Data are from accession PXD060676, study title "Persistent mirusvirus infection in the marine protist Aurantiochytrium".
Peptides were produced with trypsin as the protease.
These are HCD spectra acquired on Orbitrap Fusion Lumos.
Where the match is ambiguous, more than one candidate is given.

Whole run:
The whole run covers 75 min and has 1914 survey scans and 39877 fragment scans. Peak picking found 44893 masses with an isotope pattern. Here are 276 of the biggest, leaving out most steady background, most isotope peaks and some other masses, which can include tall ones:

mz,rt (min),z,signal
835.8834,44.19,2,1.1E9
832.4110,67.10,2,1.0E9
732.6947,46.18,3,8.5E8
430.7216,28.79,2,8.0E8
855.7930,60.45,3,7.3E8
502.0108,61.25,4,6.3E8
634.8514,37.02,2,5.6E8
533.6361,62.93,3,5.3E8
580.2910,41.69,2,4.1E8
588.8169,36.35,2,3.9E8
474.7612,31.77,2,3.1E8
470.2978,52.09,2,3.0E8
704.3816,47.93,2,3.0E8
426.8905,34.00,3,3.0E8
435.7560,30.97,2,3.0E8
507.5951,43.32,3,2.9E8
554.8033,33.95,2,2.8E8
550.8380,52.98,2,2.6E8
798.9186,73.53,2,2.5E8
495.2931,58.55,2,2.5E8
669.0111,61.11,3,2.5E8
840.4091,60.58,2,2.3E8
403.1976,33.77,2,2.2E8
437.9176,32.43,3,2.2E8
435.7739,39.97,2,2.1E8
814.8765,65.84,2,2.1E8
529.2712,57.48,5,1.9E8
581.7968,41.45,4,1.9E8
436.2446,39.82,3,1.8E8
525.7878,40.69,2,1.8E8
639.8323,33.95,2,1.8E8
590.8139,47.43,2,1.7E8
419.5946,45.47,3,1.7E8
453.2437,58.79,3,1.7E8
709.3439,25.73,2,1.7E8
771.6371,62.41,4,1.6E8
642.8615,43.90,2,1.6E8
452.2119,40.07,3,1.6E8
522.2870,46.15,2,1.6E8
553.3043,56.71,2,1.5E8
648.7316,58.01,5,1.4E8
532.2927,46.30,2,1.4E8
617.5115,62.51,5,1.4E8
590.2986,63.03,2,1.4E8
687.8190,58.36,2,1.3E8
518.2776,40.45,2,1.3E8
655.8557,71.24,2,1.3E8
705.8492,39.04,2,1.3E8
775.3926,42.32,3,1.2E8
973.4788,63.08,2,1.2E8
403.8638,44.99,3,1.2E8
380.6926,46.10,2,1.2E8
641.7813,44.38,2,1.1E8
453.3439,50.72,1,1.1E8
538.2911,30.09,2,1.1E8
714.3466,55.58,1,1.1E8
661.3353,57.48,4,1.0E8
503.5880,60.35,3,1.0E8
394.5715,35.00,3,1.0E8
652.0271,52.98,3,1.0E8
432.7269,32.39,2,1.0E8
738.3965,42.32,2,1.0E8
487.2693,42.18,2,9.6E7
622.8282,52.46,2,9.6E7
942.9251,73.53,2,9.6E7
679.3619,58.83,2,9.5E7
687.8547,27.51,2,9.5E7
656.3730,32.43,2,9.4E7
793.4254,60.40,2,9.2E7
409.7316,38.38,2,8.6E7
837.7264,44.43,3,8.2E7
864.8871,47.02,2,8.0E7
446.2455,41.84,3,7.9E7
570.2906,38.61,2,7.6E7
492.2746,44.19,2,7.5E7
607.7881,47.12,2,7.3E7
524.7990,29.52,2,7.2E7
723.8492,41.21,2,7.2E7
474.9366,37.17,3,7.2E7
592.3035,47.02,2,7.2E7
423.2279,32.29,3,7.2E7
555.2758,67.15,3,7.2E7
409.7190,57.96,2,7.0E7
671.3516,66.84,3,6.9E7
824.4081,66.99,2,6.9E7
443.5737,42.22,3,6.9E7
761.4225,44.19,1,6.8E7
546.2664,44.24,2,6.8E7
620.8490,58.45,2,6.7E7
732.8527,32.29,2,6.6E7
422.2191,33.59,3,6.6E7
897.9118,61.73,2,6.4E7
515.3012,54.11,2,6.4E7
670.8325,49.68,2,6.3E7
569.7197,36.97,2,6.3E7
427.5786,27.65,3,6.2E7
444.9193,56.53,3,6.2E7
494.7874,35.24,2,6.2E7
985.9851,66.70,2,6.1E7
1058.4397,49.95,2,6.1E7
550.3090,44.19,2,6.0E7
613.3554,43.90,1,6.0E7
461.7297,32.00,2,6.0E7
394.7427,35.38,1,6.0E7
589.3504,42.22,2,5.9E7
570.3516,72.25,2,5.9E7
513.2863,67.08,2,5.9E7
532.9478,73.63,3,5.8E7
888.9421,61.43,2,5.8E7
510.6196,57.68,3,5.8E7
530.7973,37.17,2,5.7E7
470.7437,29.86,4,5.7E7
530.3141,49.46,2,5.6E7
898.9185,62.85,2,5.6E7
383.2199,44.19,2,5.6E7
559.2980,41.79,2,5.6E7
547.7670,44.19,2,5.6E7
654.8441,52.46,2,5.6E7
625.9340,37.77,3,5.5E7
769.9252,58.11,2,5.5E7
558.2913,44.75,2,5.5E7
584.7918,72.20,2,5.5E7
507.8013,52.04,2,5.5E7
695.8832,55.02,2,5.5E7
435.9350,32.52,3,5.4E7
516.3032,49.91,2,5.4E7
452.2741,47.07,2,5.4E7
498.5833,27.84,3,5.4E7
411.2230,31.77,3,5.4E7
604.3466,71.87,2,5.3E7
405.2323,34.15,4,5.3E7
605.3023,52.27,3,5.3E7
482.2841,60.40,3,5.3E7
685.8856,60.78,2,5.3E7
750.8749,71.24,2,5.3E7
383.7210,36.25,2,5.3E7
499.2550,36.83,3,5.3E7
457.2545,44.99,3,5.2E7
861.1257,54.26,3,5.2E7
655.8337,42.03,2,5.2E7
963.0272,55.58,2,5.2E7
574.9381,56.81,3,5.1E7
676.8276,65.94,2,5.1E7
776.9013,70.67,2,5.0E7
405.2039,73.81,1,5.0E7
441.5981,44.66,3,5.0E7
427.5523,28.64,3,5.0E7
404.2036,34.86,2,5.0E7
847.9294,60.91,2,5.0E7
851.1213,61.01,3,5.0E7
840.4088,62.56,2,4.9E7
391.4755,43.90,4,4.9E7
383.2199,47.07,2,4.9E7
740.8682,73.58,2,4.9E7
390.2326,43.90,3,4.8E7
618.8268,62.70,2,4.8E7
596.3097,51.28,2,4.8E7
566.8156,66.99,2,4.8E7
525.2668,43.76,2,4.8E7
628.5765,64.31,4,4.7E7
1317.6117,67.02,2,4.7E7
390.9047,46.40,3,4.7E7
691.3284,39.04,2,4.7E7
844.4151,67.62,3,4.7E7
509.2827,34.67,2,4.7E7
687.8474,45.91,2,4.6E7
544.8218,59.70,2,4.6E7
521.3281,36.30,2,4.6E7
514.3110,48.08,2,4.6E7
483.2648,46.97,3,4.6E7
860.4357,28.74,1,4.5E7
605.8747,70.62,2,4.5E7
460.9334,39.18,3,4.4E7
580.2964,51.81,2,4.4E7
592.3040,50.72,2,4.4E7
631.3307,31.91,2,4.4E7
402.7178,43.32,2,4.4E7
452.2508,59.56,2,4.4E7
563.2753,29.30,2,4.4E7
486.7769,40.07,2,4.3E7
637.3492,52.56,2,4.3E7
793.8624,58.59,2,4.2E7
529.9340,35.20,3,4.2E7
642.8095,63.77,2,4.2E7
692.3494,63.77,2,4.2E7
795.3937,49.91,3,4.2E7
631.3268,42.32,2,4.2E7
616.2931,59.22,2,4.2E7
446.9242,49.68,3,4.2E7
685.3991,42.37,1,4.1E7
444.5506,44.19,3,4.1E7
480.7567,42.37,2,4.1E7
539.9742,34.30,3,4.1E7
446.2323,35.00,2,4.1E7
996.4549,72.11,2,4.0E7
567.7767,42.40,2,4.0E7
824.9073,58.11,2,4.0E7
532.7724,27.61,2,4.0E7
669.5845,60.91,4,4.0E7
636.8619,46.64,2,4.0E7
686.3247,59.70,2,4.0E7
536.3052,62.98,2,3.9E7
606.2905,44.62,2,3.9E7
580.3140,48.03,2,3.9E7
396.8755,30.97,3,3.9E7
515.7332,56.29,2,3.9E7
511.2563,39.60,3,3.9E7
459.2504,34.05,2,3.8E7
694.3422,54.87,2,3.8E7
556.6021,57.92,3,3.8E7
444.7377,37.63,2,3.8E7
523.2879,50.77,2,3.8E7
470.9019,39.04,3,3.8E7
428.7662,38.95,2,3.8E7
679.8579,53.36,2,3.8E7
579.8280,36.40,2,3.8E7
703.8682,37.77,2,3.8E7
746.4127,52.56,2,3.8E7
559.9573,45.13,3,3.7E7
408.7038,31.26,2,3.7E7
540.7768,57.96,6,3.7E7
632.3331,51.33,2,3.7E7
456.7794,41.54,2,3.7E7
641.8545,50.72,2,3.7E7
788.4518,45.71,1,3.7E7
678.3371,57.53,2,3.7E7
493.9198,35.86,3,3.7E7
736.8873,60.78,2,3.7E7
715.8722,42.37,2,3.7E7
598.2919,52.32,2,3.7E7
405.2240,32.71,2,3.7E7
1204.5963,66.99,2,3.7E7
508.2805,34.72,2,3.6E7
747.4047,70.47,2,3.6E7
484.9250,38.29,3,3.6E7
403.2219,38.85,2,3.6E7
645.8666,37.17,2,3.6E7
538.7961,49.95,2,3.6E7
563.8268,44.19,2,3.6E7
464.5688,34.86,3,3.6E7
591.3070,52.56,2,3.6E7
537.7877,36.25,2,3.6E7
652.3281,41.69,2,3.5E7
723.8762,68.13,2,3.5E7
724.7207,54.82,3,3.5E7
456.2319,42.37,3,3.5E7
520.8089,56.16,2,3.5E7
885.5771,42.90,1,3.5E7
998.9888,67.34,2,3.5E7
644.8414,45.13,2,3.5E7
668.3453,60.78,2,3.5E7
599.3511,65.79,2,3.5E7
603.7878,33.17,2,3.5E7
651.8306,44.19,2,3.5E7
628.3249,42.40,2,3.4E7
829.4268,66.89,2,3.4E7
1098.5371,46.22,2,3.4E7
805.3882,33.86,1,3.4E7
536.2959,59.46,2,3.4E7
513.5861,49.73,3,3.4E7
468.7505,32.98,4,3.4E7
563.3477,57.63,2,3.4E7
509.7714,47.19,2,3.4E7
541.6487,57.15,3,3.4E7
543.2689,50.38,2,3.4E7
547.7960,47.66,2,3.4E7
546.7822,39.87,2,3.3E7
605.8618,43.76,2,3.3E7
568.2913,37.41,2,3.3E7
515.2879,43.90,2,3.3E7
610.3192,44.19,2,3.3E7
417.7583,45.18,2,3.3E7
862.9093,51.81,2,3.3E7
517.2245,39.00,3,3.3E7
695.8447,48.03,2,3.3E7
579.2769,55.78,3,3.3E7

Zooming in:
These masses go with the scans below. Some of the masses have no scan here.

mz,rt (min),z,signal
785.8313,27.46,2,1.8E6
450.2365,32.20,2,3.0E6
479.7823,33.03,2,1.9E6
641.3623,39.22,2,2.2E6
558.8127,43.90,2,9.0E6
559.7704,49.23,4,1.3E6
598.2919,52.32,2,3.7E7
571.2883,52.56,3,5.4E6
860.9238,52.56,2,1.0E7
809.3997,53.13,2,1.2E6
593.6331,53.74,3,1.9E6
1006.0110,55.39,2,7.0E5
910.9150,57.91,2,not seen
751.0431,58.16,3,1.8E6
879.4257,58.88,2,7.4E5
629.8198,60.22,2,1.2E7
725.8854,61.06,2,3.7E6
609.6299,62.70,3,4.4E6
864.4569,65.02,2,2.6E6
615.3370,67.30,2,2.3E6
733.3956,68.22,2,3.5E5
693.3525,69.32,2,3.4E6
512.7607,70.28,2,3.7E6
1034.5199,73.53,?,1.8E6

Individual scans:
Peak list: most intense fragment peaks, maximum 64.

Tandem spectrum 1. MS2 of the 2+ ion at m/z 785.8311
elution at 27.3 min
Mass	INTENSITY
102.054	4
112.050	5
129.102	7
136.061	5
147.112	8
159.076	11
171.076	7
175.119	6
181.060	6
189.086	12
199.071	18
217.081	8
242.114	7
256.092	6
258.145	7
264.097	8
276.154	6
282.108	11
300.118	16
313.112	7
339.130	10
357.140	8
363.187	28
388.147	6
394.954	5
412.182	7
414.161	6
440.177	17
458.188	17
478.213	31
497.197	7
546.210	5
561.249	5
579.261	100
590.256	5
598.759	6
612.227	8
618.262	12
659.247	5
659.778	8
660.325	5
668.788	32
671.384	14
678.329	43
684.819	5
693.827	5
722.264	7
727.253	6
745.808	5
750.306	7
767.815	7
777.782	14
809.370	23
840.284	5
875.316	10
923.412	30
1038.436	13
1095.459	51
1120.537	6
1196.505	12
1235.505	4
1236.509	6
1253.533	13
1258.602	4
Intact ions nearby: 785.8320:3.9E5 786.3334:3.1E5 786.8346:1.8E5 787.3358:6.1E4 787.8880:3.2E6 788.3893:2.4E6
Peak labels: none made
Top candidate: unidentified

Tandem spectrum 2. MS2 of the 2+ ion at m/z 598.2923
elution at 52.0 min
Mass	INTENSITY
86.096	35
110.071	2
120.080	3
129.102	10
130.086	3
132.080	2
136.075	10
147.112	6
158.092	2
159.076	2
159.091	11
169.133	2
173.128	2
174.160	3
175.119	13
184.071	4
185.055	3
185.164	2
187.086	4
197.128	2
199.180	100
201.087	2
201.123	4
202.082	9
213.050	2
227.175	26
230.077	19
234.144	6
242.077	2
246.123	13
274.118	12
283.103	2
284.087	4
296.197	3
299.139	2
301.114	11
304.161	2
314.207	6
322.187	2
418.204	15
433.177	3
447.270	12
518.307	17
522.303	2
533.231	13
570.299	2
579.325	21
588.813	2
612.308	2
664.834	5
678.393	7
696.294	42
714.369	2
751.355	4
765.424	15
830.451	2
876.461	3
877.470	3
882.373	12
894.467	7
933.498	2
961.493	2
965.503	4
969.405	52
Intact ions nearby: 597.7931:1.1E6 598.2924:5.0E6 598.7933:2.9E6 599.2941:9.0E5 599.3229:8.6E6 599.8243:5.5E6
Peak labels:
m/z 86.096: Imm-L/I
m/z 136.075: Imm-Y
m/z 158.092: y1-NH3
m/z 159.091: Imm-W
m/z 173.128: IS-CO internal
m/z 175.119: y1
m/z 199.180: a2
m/z 201.123: IS internal
m/z 202.082: DN-CO internal
m/z 227.175: b2
m/z 230.077: DN internal
m/z 246.123: SW-CO internal
m/z 274.118: SW internal
m/z 296.197: b3-H2O
m/z 304.161: y2
m/z 314.207: b3
m/z 418.204: y3
m/z 433.177: y6-NH3++
m/z 533.231: y4
m/z 696.294: y5
m/z 882.373: y6
m/z 969.405: y7
Top candidate: LISWYDNER (confidence 0.99)

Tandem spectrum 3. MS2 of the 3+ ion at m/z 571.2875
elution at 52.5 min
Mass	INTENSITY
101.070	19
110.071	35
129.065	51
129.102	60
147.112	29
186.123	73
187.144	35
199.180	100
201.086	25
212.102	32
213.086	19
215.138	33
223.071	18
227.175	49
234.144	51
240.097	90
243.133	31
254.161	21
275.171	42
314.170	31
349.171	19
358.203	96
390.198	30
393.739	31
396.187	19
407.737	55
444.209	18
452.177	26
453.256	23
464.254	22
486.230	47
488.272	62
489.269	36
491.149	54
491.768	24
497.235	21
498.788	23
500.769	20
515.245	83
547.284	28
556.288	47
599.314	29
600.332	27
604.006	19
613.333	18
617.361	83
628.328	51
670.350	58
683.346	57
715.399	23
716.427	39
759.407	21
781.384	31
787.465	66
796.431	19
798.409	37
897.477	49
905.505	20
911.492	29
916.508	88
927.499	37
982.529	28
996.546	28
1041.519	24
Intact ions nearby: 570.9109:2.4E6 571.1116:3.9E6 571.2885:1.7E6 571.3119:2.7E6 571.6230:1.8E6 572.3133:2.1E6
Peak labels:
m/z 101.070: Imm-Q
m/z 110.071: Imm-H
m/z 129.102: y1-H2O
m/z 147.112: y1
m/z 234.144: y2
m/z 240.097: b2-H2O
m/z 314.170: LQ[Deamidated]A internal
m/z 349.171: y3
m/z 486.230: y4
m/z 491.768: y9++
m/z 547.284: y10-H2O++
m/z 556.288: y10++
m/z 599.314: y5
m/z 670.350: y6
m/z 781.384: y7-NH3
m/z 798.409: y7
m/z 911.492: y8
m/z 982.529: y9
Top candidate: EQETLQ[Deamidated]ALQALHDSK (confidence 0.98)

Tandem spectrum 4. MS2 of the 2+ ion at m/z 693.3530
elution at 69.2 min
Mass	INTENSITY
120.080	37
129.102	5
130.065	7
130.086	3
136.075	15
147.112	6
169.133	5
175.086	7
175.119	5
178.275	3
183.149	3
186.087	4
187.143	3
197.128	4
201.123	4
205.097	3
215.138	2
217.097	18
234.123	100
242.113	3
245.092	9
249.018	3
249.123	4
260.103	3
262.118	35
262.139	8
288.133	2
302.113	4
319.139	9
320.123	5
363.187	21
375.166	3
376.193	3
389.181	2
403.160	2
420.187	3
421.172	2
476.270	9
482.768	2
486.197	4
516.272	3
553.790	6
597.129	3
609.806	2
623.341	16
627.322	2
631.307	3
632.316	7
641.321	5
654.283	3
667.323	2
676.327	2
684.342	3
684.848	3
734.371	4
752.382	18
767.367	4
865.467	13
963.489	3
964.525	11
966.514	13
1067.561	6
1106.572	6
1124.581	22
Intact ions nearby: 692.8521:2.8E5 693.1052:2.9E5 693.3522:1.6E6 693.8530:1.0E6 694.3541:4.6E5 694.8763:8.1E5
Peak labels: none made
Top candidate: not identified

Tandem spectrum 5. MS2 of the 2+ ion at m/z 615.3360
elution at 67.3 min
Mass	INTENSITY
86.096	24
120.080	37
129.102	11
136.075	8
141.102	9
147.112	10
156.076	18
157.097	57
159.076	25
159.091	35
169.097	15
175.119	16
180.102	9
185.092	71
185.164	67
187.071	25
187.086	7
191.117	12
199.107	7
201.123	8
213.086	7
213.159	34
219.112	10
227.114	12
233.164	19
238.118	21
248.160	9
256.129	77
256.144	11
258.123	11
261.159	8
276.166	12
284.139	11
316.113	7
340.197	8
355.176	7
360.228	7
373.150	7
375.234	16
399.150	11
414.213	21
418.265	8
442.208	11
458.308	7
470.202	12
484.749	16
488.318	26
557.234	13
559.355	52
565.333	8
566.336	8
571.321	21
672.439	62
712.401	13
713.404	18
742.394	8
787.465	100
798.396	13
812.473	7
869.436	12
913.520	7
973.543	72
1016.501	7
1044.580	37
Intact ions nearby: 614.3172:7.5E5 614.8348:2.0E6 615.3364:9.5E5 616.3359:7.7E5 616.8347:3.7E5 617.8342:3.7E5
Peak labels:
m/z 86.096: Imm-L/I
m/z 141.102: PA-CO internal
m/z 157.097: a2
m/z 159.091: Imm-W
m/z 169.097: PA internal
m/z 175.119: y1
m/z 185.092: b2
m/z 185.164: LV-CO internal
m/z 201.123: VT internal
m/z 213.159: LV internal
m/z 238.118: b3-H2O
m/z 256.129: b3
m/z 258.123: AW internal
m/z 276.166: y2
m/z 355.176: PAW internal
m/z 373.150: AWD internal
m/z 375.234: y3
m/z 414.213: a4
m/z 442.208: b4
m/z 470.202: PAWD internal
m/z 488.318: y4
m/z 557.234: b5
m/z 559.355: y5
m/z 571.321: y10++
m/z 672.439: y6
m/z 787.465: y7
m/z 973.543: y8
m/z 1044.580: y9
Top candidate: SPAWDLALVTR selected as M+1 (confidence 0.90)

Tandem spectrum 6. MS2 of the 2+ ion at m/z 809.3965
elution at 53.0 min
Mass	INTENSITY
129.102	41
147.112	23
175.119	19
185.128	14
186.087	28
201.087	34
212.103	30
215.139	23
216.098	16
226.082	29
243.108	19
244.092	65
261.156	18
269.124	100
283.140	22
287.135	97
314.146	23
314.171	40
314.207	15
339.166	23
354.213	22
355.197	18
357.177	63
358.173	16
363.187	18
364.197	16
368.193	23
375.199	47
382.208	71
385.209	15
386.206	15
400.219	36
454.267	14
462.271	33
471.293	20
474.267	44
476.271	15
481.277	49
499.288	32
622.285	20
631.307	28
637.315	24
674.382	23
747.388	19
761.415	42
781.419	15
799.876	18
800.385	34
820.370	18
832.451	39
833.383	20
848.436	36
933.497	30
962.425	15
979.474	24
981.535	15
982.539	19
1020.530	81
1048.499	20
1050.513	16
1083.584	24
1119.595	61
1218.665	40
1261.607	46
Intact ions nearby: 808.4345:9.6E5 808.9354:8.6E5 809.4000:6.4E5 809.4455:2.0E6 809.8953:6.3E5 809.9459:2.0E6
Peak labels:
m/z 129.102: y1-H2O
m/z 147.112: y1
m/z 216.098: a2
m/z 226.082: b2-H2O
m/z 244.092: b2
m/z 283.140: PNA internal
m/z 339.166: b3-H2O
m/z 357.177: b3
m/z 476.271: y4
m/z 622.285: b6-NH3
m/z 631.307: y12++
m/z 747.388: y7
m/z 800.385: parent-H2O++
m/z 848.436: y8
m/z 979.474: y9
m/z 1050.513: y10
m/z 1261.607: y12
Top candidate: QDLPNAMTAAEVTD[Methyl]K (confidence 0.45); or QDLPNAMTAAE[Methyl]VTDK (confidence 0.25); or none of these (confidence 0.30)

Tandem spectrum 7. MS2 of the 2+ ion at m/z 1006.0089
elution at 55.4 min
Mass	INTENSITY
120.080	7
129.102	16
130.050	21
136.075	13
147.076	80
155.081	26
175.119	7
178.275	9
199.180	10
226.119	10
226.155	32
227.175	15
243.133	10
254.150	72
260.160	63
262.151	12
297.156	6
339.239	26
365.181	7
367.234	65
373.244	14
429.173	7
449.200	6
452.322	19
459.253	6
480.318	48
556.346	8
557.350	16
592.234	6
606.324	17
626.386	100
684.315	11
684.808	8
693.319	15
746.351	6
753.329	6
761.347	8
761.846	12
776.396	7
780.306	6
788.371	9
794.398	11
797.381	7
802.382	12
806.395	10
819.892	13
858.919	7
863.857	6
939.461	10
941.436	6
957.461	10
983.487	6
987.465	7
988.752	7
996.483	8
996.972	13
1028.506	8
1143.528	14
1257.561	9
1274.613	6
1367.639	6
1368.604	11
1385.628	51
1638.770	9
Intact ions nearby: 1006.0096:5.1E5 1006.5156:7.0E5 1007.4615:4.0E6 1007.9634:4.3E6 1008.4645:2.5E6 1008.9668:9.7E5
Peak labels:
m/z 120.080: Imm-F
m/z 130.050: y1-NH3
m/z 136.075: Imm-Y
m/z 147.076: y1
m/z 155.081: PG internal
m/z 199.180: LI-CO internal
m/z 226.119: QP internal
m/z 227.175: LI internal
m/z 243.133: y2-NH3
m/z 254.150: PGV internal
m/z 260.160: y2
m/z 367.234: PGVL internal
m/z 373.244: y3
m/z 429.173: ADNQ internal
m/z 459.253: b4
m/z 480.318: PGVLI internal
m/z 606.324: b5
m/z 626.386: y6
m/z 684.315: b12-H2O++
m/z 684.808: b12-NH3++
m/z 693.319: b12++
m/z 761.347: b14-H2O++
m/z 761.846: b14-NH3++
m/z 776.396: b7-H2O
m/z 794.398: b7
m/z 819.892: b15++
m/z 939.461: b8-H2O
m/z 957.461: b8
m/z 1028.506: b9
m/z 1143.528: b10
m/z 1257.561: b11
m/z 1368.604: b12-NH3
m/z 1385.628: b12
m/z 1638.770: b15
Top candidate: KTQTFSTYADNQPGVLIQ (confidence 0.99)

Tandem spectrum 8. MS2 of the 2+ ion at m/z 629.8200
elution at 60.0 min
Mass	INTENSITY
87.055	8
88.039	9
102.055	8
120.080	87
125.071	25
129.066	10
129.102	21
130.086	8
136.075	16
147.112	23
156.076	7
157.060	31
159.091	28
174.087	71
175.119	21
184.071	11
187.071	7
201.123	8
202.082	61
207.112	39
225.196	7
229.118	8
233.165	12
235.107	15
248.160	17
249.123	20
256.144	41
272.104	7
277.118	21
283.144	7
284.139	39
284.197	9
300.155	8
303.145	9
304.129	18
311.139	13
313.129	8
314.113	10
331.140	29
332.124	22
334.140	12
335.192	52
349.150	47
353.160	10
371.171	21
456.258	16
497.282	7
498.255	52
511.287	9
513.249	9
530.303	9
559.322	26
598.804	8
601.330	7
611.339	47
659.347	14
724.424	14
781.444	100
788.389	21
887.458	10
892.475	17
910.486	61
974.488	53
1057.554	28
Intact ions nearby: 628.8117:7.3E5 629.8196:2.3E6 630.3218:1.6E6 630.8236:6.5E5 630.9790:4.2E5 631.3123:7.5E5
Peak labels:
m/z 87.055: a1
m/z 102.055: Imm-E
m/z 120.080: Imm-F
m/z 129.102: y1-H2O
m/z 130.086: y1-NH3
m/z 136.075: Imm-Y
m/z 147.112: y1
m/z 174.087: a2
m/z 184.071: b2-H2O
m/z 187.071: EG internal
m/z 202.082: b2
m/z 207.112: SF-CO internal
m/z 235.107: SF internal
m/z 248.160: y2
m/z 249.123: FE-CO internal
m/z 277.118: FE internal
m/z 284.197: GLL internal
m/z 300.155: EGL internal
m/z 331.140: b3-H2O
m/z 332.124: b3-NH3
m/z 334.140: FEG internal
m/z 335.192: y3
m/z 349.150: b3
m/z 498.255: y4
m/z 611.339: y5
m/z 724.424: y6
m/z 781.444: y7
m/z 892.475: y8-H2O
m/z 910.486: y8
m/z 1057.554: y9
Top candidate: NSFEGLLYSTK (confidence 0.99)

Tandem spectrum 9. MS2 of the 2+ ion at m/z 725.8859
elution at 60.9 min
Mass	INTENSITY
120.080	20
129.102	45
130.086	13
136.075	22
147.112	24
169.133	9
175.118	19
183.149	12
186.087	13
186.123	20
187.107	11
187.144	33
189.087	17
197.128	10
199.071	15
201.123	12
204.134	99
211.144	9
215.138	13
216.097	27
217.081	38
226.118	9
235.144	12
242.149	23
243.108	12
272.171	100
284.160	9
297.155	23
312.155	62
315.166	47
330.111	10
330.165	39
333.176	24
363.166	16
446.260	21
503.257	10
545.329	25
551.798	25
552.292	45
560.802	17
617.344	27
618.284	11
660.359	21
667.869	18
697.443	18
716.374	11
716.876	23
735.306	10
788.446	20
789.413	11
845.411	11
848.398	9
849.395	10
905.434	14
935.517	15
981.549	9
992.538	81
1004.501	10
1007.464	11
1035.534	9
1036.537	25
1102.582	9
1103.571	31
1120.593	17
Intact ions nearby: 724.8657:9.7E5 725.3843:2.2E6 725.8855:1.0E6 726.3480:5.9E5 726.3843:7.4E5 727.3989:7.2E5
Peak labels:
m/z 120.080: Imm-F
m/z 129.102: y1-H2O
m/z 130.086: y1-NH3
m/z 147.112: y1
m/z 186.087: QG internal
m/z 186.123: y2-H2O
m/z 187.107: y2-NH3
m/z 187.144: TI-CO internal
m/z 189.087: a2
m/z 197.128: TI-H2O internal
m/z 199.071: b2-H2O
m/z 204.134: y2
m/z 215.138: TI internal
m/z 217.081: b2
m/z 242.149: IQ internal
m/z 312.155: b3-H2O
m/z 315.166: y3-H2O
m/z 330.165: b3
m/z 333.176: y3
m/z 446.260: y4
m/z 545.329: y5
m/z 551.798: y10-H2O++
m/z 552.292: y10-NH3++
m/z 560.802: y10++
m/z 617.344: y11++
m/z 660.359: y6
m/z 667.869: y12++
m/z 716.374: parent-H2O++
m/z 716.876: parent-H2O++ isotope
m/z 788.446: y7
m/z 905.434: b8
m/z 935.517: y8
m/z 992.538: y9
m/z 1004.501: b9
m/z 1102.582: y10-H2O
m/z 1103.571: y10-NH3
m/z 1120.593: y10
Top candidate: DTIQGFKDVLEGK selected as M+1 (confidence 0.99)

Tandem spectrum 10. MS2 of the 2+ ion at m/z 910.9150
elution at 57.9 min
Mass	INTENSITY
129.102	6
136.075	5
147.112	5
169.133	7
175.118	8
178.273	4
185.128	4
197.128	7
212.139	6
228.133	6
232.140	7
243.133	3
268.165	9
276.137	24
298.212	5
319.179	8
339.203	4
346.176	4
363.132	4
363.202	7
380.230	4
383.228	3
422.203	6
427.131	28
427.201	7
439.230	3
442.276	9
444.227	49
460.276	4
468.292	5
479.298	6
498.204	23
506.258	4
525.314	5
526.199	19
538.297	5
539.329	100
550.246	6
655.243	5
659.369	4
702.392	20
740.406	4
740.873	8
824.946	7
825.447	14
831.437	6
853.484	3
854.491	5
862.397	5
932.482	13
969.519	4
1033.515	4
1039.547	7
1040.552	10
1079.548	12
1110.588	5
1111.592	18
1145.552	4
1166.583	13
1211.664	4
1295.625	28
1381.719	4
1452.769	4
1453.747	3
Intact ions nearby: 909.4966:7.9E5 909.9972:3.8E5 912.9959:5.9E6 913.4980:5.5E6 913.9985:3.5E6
Peak labels:
m/z 136.075: Imm-Y
m/z 175.118: y1
m/z 212.139: b2-CH4SO
m/z 232.140: y2
m/z 268.165: PLG internal
m/z 276.137: b2
m/z 363.132: b3-CH4SO
m/z 427.131: b3
m/z 442.276: y4
m/z 498.204: a4
m/z 526.199: b4
m/z 539.329: y5
m/z 655.243: b5
m/z 702.392: y6
m/z 831.437: y7
m/z 932.482: y8
m/z 1079.548: y9
m/z 1166.583: y10
m/z 1295.625: y11
Top candidate: KM[Oxidation]C[Trioxidation]VESFTEYPPLGR (confidence 0.90)

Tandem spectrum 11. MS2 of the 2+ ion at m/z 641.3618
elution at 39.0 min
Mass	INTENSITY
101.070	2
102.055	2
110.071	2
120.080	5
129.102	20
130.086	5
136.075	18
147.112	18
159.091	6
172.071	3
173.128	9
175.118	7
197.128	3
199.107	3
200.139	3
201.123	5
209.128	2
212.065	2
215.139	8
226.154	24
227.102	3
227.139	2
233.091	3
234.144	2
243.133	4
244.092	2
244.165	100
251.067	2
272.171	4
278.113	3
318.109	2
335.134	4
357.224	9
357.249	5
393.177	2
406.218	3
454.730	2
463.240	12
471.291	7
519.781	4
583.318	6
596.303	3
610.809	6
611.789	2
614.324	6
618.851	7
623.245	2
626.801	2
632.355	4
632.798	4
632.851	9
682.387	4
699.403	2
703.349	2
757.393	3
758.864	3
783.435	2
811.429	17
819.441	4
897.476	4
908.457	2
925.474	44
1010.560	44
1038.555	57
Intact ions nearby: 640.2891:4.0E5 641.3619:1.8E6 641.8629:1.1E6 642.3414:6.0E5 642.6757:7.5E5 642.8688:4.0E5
Peak labels:
m/z 101.070: Imm-Q
m/z 102.055: Imm-E
m/z 129.102: y1-H2O
m/z 130.086: y1-NH3
m/z 147.112: y1
m/z 173.128: a2
m/z 199.107: PE-CO internal
m/z 201.123: b2
m/z 226.154: y2-H2O
m/z 227.102: PE internal
m/z 227.139: y2-NH3
m/z 244.092: DQ internal
m/z 244.165: y2
m/z 357.224: b3
m/z 357.249: y3
m/z 454.730: b8-NH3++
m/z 463.240: b8++
m/z 519.781: b9++
m/z 583.318: b5
m/z 632.355: parent-H2O++
m/z 632.851: parent-NH3++
m/z 682.387: b6
m/z 699.403: y6
m/z 897.476: a8
m/z 925.474: b8
m/z 1010.560: a9
m/z 1038.555: b9
Top candidate: LSRPEVDQLPK (confidence 0.99)

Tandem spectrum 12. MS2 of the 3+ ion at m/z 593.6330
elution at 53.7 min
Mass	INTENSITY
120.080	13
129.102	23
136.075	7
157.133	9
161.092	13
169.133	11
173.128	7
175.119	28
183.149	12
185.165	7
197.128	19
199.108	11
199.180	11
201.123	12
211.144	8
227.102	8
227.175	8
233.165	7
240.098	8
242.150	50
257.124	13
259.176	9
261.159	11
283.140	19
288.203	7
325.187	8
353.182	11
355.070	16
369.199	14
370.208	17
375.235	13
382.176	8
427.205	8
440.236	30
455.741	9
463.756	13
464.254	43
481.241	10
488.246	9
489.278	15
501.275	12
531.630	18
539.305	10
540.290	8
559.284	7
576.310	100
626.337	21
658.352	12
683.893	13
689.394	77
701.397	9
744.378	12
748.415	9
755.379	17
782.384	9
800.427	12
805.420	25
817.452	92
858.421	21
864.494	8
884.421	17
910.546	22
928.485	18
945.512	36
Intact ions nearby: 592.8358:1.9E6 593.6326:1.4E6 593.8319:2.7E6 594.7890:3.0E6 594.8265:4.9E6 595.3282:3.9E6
Peak labels:
m/z 120.080: Imm-F
m/z 175.119: y1
m/z 199.108: b2-NH3
m/z 369.199: y3
m/z 440.236: y4
m/z 539.305: y5
m/z 626.337: y6
m/z 755.379: y7
m/z 782.384: b7
m/z 884.421: y8
Top candidate: SKGNFFTIQ[Deamidated]ESVAGHR (confidence 0.90)

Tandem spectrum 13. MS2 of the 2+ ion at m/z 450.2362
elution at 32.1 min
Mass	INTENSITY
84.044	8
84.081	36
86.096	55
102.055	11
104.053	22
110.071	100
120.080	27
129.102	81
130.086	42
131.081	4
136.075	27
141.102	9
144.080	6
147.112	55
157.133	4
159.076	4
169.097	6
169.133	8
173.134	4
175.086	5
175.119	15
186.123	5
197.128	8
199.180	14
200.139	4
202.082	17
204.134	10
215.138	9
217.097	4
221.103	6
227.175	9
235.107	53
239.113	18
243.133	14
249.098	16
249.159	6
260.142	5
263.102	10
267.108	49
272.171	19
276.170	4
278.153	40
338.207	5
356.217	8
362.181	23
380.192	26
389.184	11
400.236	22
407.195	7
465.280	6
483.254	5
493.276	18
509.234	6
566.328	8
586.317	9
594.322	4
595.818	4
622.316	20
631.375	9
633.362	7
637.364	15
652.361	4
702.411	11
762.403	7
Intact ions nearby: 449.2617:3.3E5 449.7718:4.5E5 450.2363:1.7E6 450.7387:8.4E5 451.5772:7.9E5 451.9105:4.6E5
Peak labels:
m/z 84.044: Imm-E-H2O
m/z 84.081: Imm-K-NH3
m/z 86.096: Imm-L/I
m/z 102.055: Imm-E
m/z 104.053: Imm-M
m/z 110.071: Imm-H
m/z 129.102: y1-H2O
m/z 130.086: y1-NH3
m/z 147.112: y1
m/z 199.180: LI-CO internal
m/z 215.138: EL-CO internal
m/z 227.175: LI internal
m/z 239.113: a2
m/z 243.133: EL internal
m/z 249.098: b2-H2O
m/z 260.142: y2-H2O
m/z 267.108: b2
m/z 278.153: y2
m/z 338.207: ELI-H2O internal
m/z 356.217: ELI internal
m/z 362.181: b3-H2O
m/z 380.192: b3
m/z 389.184: y3-H2O
m/z 407.195: y3
m/z 465.280: a4
m/z 493.276: b4
m/z 594.322: a5
m/z 622.316: b5
m/z 633.362: y5
m/z 762.403: y6
Top candidate: HELIEMK (confidence 0.99)

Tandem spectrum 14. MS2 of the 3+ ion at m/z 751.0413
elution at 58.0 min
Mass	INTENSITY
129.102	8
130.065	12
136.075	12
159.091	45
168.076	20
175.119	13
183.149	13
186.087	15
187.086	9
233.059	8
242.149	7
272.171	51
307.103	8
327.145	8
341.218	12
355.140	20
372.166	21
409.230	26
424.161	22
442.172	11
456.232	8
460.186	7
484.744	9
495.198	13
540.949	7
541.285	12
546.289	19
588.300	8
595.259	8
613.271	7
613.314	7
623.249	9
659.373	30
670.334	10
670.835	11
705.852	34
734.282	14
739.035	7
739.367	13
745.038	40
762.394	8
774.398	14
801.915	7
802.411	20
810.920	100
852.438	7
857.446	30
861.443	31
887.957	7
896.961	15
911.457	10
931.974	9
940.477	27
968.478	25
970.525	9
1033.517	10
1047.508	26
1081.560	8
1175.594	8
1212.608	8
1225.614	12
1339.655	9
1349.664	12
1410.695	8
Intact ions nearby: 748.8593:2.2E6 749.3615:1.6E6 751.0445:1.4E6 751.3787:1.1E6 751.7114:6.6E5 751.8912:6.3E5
Peak labels:
m/z 159.091: Imm-W
m/z 168.076: b2-H2O
m/z 175.119: y1
m/z 186.087: b2
m/z 272.171: y2
m/z 355.140: b3-NH3
m/z 372.166: b3
m/z 409.230: y3
m/z 442.172: b4-NH3
m/z 456.232: y7++
m/z 484.744: y8++
m/z 541.285: y9++
m/z 546.289: y4
m/z 613.271: b6-H2O
m/z 613.314: y11++
m/z 659.373: y5
m/z 670.334: y12++
m/z 670.835: y12++ isotope
m/z 705.852: y13++
m/z 739.367: b15++
m/z 745.038: parent-H2O+++
m/z 762.394: y14++
m/z 774.398: y6
m/z 801.915: y15-H2O++
m/z 802.411: y15-NH3++
m/z 810.920: y15++
m/z 852.438: y16-H2O++
m/z 861.443: y16++
m/z 887.957: y17-H2O++
m/z 896.961: y17++
m/z 911.457: y7
m/z 940.477: y18++
m/z 968.478: y8
m/z 1033.517: y19++
m/z 1081.560: y9
m/z 1225.614: y11
m/z 1339.655: y12
m/z 1410.695: y13
Top candidate: QGWSATPIANGSLGHDIHHPR (confidence 0.99)

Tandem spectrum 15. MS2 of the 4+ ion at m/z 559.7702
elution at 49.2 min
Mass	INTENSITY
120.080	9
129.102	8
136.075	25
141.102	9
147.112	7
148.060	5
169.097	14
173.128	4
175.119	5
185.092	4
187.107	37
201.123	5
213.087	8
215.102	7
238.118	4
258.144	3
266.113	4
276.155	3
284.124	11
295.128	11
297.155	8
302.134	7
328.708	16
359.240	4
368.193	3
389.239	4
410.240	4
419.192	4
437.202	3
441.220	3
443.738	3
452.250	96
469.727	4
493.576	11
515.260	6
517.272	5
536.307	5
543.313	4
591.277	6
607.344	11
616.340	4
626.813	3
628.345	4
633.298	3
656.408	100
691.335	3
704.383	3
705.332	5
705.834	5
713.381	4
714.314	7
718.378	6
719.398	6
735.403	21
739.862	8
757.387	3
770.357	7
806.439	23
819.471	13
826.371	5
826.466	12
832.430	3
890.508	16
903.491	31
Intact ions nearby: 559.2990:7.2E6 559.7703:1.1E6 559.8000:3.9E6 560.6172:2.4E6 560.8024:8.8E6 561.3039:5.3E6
Peak labels:
m/z 120.080: Imm-F
m/z 175.119: y1
m/z 441.220: y3
m/z 469.727: b8++
m/z 591.277: b10++
m/z 633.298: b5
m/z 705.332: b12++
m/z 705.834: b12++ isotope
m/z 714.314: y6
m/z 770.357: b6
Top candidate: ARFEEHPAWGIDLGSEHER (confidence 0.90)

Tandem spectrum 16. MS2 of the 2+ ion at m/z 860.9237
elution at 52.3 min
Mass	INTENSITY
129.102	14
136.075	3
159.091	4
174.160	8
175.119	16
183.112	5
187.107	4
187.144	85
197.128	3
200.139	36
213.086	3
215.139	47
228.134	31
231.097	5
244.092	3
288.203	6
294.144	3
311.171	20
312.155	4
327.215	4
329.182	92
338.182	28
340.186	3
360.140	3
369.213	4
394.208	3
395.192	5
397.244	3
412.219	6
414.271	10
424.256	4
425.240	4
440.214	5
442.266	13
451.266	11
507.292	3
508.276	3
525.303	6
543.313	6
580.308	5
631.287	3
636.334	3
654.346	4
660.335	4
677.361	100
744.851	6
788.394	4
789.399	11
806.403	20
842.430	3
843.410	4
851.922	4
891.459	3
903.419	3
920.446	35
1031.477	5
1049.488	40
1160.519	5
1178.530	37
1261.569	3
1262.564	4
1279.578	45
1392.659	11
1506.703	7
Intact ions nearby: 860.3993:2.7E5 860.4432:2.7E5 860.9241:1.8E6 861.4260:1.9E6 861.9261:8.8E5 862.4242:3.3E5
Peak labels:
m/z 136.075: Imm-Y
m/z 175.119: y1
m/z 187.144: a2
m/z 197.128: b2-H2O
m/z 200.139: IN-CO internal
m/z 213.086: TE-H2O internal
m/z 215.139: b2
m/z 228.134: IN internal
m/z 231.097: TE internal
m/z 244.092: EN internal
m/z 311.171: b3-H2O
m/z 312.155: b3-NH3
m/z 329.182: b3
m/z 338.182: y2
m/z 340.186: PEI internal
m/z 360.140: TEE internal
m/z 414.271: a4
m/z 424.256: b4-H2O
m/z 425.240: b4-NH3
m/z 442.266: b4
m/z 451.266: y3
m/z 525.303: b5-H2O
m/z 543.313: b5
m/z 580.308: y4
m/z 631.287: y10-H2O++
m/z 654.346: b6-H2O
m/z 660.335: y5-NH3
m/z 677.361: y5
m/z 744.851: y12-H2O++
m/z 788.394: y6-H2O
m/z 806.403: y6
m/z 851.922: parent-H2O++
m/z 903.419: y7-NH3
m/z 920.446: y7
m/z 1031.477: y8-H2O
m/z 1049.488: y8
m/z 1160.519: y9-H2O
m/z 1178.530: y9
m/z 1261.569: y10-H2O
m/z 1262.564: y10-H2O isotope
m/z 1279.578: y10
m/z 1392.659: y11
m/z 1506.703: y12
Top candidate: TINLTEENEPEIYR (confidence 0.99)

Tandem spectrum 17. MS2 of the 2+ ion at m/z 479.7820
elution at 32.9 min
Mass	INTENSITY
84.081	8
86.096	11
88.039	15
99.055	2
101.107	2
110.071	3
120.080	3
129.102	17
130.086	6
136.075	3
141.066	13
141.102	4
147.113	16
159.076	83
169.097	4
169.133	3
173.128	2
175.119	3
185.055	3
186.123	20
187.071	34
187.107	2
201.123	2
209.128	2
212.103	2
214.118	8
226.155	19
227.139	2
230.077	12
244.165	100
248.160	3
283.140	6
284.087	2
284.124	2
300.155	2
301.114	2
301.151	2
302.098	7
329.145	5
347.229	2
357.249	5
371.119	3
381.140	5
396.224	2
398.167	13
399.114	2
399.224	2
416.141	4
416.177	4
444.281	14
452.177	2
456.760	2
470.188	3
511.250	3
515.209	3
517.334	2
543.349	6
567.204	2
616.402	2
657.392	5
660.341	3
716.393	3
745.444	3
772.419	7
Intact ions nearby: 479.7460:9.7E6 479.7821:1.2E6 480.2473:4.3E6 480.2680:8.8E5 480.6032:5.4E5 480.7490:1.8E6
Peak labels:
m/z 84.081: Imm-K-NH3
m/z 101.107: Imm-K
m/z 129.102: y1-H2O
m/z 130.086: y1-NH3
m/z 147.113: y1
m/z 186.123: a2
m/z 214.118: b2
m/z 248.160: y2
m/z 347.229: y3
m/z 517.334: y5
m/z 616.402: y6
m/z 745.444: y7
Top candidate: NVEVAVVTK (confidence 0.85); or none of these (confidence 0.15)

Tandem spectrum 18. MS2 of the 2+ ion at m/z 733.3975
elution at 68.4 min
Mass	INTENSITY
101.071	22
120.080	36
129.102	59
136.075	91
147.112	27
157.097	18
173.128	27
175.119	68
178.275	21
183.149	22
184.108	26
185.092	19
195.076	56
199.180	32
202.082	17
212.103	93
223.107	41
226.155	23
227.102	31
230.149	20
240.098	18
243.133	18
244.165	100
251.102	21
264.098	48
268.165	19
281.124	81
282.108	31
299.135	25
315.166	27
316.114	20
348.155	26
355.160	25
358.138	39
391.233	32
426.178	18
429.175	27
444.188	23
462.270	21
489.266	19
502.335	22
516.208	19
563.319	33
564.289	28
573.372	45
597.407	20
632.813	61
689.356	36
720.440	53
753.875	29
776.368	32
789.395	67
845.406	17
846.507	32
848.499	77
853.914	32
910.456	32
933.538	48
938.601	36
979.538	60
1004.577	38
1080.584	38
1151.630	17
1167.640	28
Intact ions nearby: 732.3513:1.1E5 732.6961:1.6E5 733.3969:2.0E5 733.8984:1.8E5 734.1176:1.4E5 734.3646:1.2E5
Peak labels:
m/z 101.071: Imm-Q
m/z 120.080: Imm-F
m/z 173.128: a2
m/z 175.119: y1
m/z 315.166: b3
m/z 502.335: y4
m/z 573.372: y5
m/z 720.440: y6
m/z 848.499: y7
m/z 979.538: y8
m/z 1080.584: y9
m/z 1151.630: y10
Top candidate: LSNATMQFATLIR (confidence 0.99)

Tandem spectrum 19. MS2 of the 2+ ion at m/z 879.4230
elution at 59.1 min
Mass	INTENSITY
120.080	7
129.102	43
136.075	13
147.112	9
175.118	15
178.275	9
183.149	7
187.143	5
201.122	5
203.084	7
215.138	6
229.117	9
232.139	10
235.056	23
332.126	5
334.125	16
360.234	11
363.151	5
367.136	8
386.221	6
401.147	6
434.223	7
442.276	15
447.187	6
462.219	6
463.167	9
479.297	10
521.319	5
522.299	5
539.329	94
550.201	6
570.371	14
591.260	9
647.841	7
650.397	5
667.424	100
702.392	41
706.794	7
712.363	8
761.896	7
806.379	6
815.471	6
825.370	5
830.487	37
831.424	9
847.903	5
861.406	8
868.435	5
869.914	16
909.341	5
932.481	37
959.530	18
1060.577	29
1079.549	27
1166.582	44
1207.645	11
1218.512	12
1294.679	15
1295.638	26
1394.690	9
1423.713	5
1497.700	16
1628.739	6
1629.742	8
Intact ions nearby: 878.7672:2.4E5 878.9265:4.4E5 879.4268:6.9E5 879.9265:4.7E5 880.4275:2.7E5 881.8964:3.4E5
Peak labels:
m/z 120.080: Imm-F
m/z 136.075: Imm-Y
m/z 175.118: y1
m/z 201.122: VE-CO internal
m/z 203.084: CV internal
m/z 229.117: VE internal
m/z 232.139: y2
m/z 235.056: MC internal
m/z 332.126: CVE internal
m/z 334.125: MCV internal
m/z 363.151: b3
m/z 434.223: a4
m/z 442.276: y4
m/z 462.219: b4
m/z 463.167: MCVE internal
m/z 522.299: y5-NH3
m/z 539.329: y5
m/z 591.260: b5
m/z 702.392: y6
m/z 869.914: parent-H2O++
m/z 932.481: y8
m/z 1079.549: y9
m/z 1166.582: y10
m/z 1218.512: b10
m/z 1394.690: y12
m/z 1497.700: y13
m/z 1628.739: y14
m/z 1629.742: y14 isotope
Top candidate: KMCVESFTEYPPLGR selected as M+1 (confidence 0.99)

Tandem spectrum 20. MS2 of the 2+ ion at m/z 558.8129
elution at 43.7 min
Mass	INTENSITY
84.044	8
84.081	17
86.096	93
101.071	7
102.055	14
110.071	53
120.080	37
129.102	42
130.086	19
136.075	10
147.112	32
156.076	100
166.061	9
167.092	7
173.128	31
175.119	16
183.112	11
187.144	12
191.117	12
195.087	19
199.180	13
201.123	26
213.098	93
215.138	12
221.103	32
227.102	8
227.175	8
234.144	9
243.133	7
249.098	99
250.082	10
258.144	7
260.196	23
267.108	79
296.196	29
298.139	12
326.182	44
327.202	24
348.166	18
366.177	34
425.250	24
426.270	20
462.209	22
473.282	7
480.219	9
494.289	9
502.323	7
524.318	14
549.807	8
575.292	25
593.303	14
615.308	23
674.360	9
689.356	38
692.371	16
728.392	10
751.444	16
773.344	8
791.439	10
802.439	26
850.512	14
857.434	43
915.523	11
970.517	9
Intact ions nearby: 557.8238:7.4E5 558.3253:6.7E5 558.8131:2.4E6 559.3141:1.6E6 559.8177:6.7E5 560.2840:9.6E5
Peak labels:
m/z 84.044: Imm-E-H2O
m/z 86.096: Imm-L/I
m/z 102.055: a1
m/z 110.071: Imm-H
m/z 156.076: y1
m/z 195.087: y2-H2O
m/z 213.098: y2
m/z 249.098: b2-H2O
m/z 267.108: b2
m/z 326.182: y3
m/z 327.202: VNL internal
m/z 348.166: b3-H2O
m/z 366.177: b3
m/z 425.250: y4
m/z 426.270: VNLV internal
m/z 462.209: b4-H2O
m/z 480.219: b4
m/z 494.289: y9++
m/z 524.318: y5
m/z 549.807: parent-H2O++
m/z 575.292: b5-H2O
m/z 593.303: b5
m/z 674.360: b6-H2O
m/z 692.371: b6
m/z 751.444: y7
m/z 791.439: b7
m/z 850.512: y8
Top candidate: EHVNLVVIGH (confidence 0.99)

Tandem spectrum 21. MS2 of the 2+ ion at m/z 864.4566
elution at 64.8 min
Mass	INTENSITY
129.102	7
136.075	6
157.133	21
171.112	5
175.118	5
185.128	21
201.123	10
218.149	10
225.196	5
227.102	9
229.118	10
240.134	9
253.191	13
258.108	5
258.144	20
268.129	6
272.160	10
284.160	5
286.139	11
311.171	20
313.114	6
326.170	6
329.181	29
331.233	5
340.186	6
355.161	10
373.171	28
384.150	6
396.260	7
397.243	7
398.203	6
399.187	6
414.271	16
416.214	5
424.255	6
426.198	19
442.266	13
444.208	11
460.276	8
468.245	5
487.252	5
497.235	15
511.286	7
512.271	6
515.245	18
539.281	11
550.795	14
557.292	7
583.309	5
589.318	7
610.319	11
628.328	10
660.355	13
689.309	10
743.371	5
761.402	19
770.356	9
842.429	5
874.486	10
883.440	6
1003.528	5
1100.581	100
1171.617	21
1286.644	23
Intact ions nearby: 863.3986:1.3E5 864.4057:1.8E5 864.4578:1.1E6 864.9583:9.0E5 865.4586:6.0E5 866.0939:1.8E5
Peak labels: none made
Top candidate: unassigned

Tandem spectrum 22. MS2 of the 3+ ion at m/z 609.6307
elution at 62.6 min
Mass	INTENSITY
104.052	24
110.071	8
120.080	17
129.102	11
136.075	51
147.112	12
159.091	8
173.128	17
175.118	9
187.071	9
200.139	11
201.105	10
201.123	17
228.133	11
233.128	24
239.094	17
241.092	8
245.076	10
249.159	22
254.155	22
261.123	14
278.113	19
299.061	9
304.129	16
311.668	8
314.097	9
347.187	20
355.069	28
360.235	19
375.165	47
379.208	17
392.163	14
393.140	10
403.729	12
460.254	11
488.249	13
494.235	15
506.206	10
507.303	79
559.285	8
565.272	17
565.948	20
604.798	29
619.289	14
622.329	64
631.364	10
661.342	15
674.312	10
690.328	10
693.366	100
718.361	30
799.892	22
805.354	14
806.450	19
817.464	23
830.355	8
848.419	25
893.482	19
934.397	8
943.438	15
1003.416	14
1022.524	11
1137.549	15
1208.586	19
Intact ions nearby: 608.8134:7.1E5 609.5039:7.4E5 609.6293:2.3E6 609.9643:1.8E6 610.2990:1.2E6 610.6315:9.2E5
Peak labels: none made
Top candidate: no reliable match

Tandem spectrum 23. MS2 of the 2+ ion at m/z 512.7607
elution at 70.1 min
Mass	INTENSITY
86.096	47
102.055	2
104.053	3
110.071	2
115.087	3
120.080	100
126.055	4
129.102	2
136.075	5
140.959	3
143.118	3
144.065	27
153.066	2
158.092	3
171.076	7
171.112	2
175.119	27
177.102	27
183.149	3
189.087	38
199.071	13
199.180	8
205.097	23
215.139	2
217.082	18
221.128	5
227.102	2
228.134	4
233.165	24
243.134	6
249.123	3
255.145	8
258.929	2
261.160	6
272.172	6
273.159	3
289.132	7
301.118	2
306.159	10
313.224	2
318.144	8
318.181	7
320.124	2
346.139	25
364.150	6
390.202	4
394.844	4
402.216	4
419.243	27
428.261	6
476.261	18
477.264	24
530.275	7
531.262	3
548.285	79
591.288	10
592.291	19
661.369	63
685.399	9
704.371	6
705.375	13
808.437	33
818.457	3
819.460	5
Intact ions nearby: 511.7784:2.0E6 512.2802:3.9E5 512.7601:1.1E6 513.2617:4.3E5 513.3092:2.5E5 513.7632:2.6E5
Peak labels:
m/z 86.096: Imm-L/I
m/z 102.055: Imm-E
m/z 104.053: Imm-M
m/z 120.080: Imm-F
m/z 158.092: y1-NH3
m/z 175.119: y1
m/z 189.087: a2
m/z 199.071: b2-H2O
m/z 215.139: LE-CO internal
m/z 217.082: b2
m/z 221.128: TF-CO internal
m/z 233.165: FL-CO internal
m/z 243.134: LE internal
m/z 249.123: TF internal
m/z 261.160: FL internal
m/z 289.132: y2-NH3
m/z 306.159: y2
m/z 346.139: b3-H2O
m/z 364.150: b3
m/z 390.202: FLE internal
m/z 402.216: y3-NH3
m/z 419.243: y3
m/z 530.275: y4-H2O
m/z 531.262: y4-NH3
m/z 548.285: y4
m/z 661.369: y5
m/z 808.437: y6
Top candidate: DTFLELMR (confidence 0.99)

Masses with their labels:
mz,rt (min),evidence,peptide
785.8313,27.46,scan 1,unlabelled
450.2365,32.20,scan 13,HELIEMK
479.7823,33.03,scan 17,NVEVAVVTK
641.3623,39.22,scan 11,LSRPEVDQLPK
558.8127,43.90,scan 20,EHVNLVVIGH
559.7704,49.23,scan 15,ARFEEHPAWGIDLGSEHER
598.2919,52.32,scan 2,LISWYDNER
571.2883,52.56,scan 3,EQETLQ[Deamidated]ALQALHDSK
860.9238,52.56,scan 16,TINLTEENEPEIYR
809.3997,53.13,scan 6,QDLPNAMTAAEVTD[Methyl]K (only a guess)
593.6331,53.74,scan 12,SKGNFFTIQ[Deamidated]ESVAGHR
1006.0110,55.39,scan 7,KTQTFSTYADNQPGVLIQ
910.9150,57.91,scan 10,KM[Oxidation]C[Trioxidation]VESFTEYPPLGR
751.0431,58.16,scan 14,QGWSATPIANGSLGHDIHHPR
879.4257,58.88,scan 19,KMCVESFTEYPPLGR selected as M+1
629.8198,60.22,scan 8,NSFEGLLYSTK
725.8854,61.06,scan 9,DTIQGFKDVLEGK selected as M+1
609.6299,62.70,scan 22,unlabelled
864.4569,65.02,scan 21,unlabelled
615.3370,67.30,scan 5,SPAWDLALVTR selected as M+1
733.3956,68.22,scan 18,LSNATMQFATLIR
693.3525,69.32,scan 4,unlabelled
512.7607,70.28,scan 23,DTFLELMR
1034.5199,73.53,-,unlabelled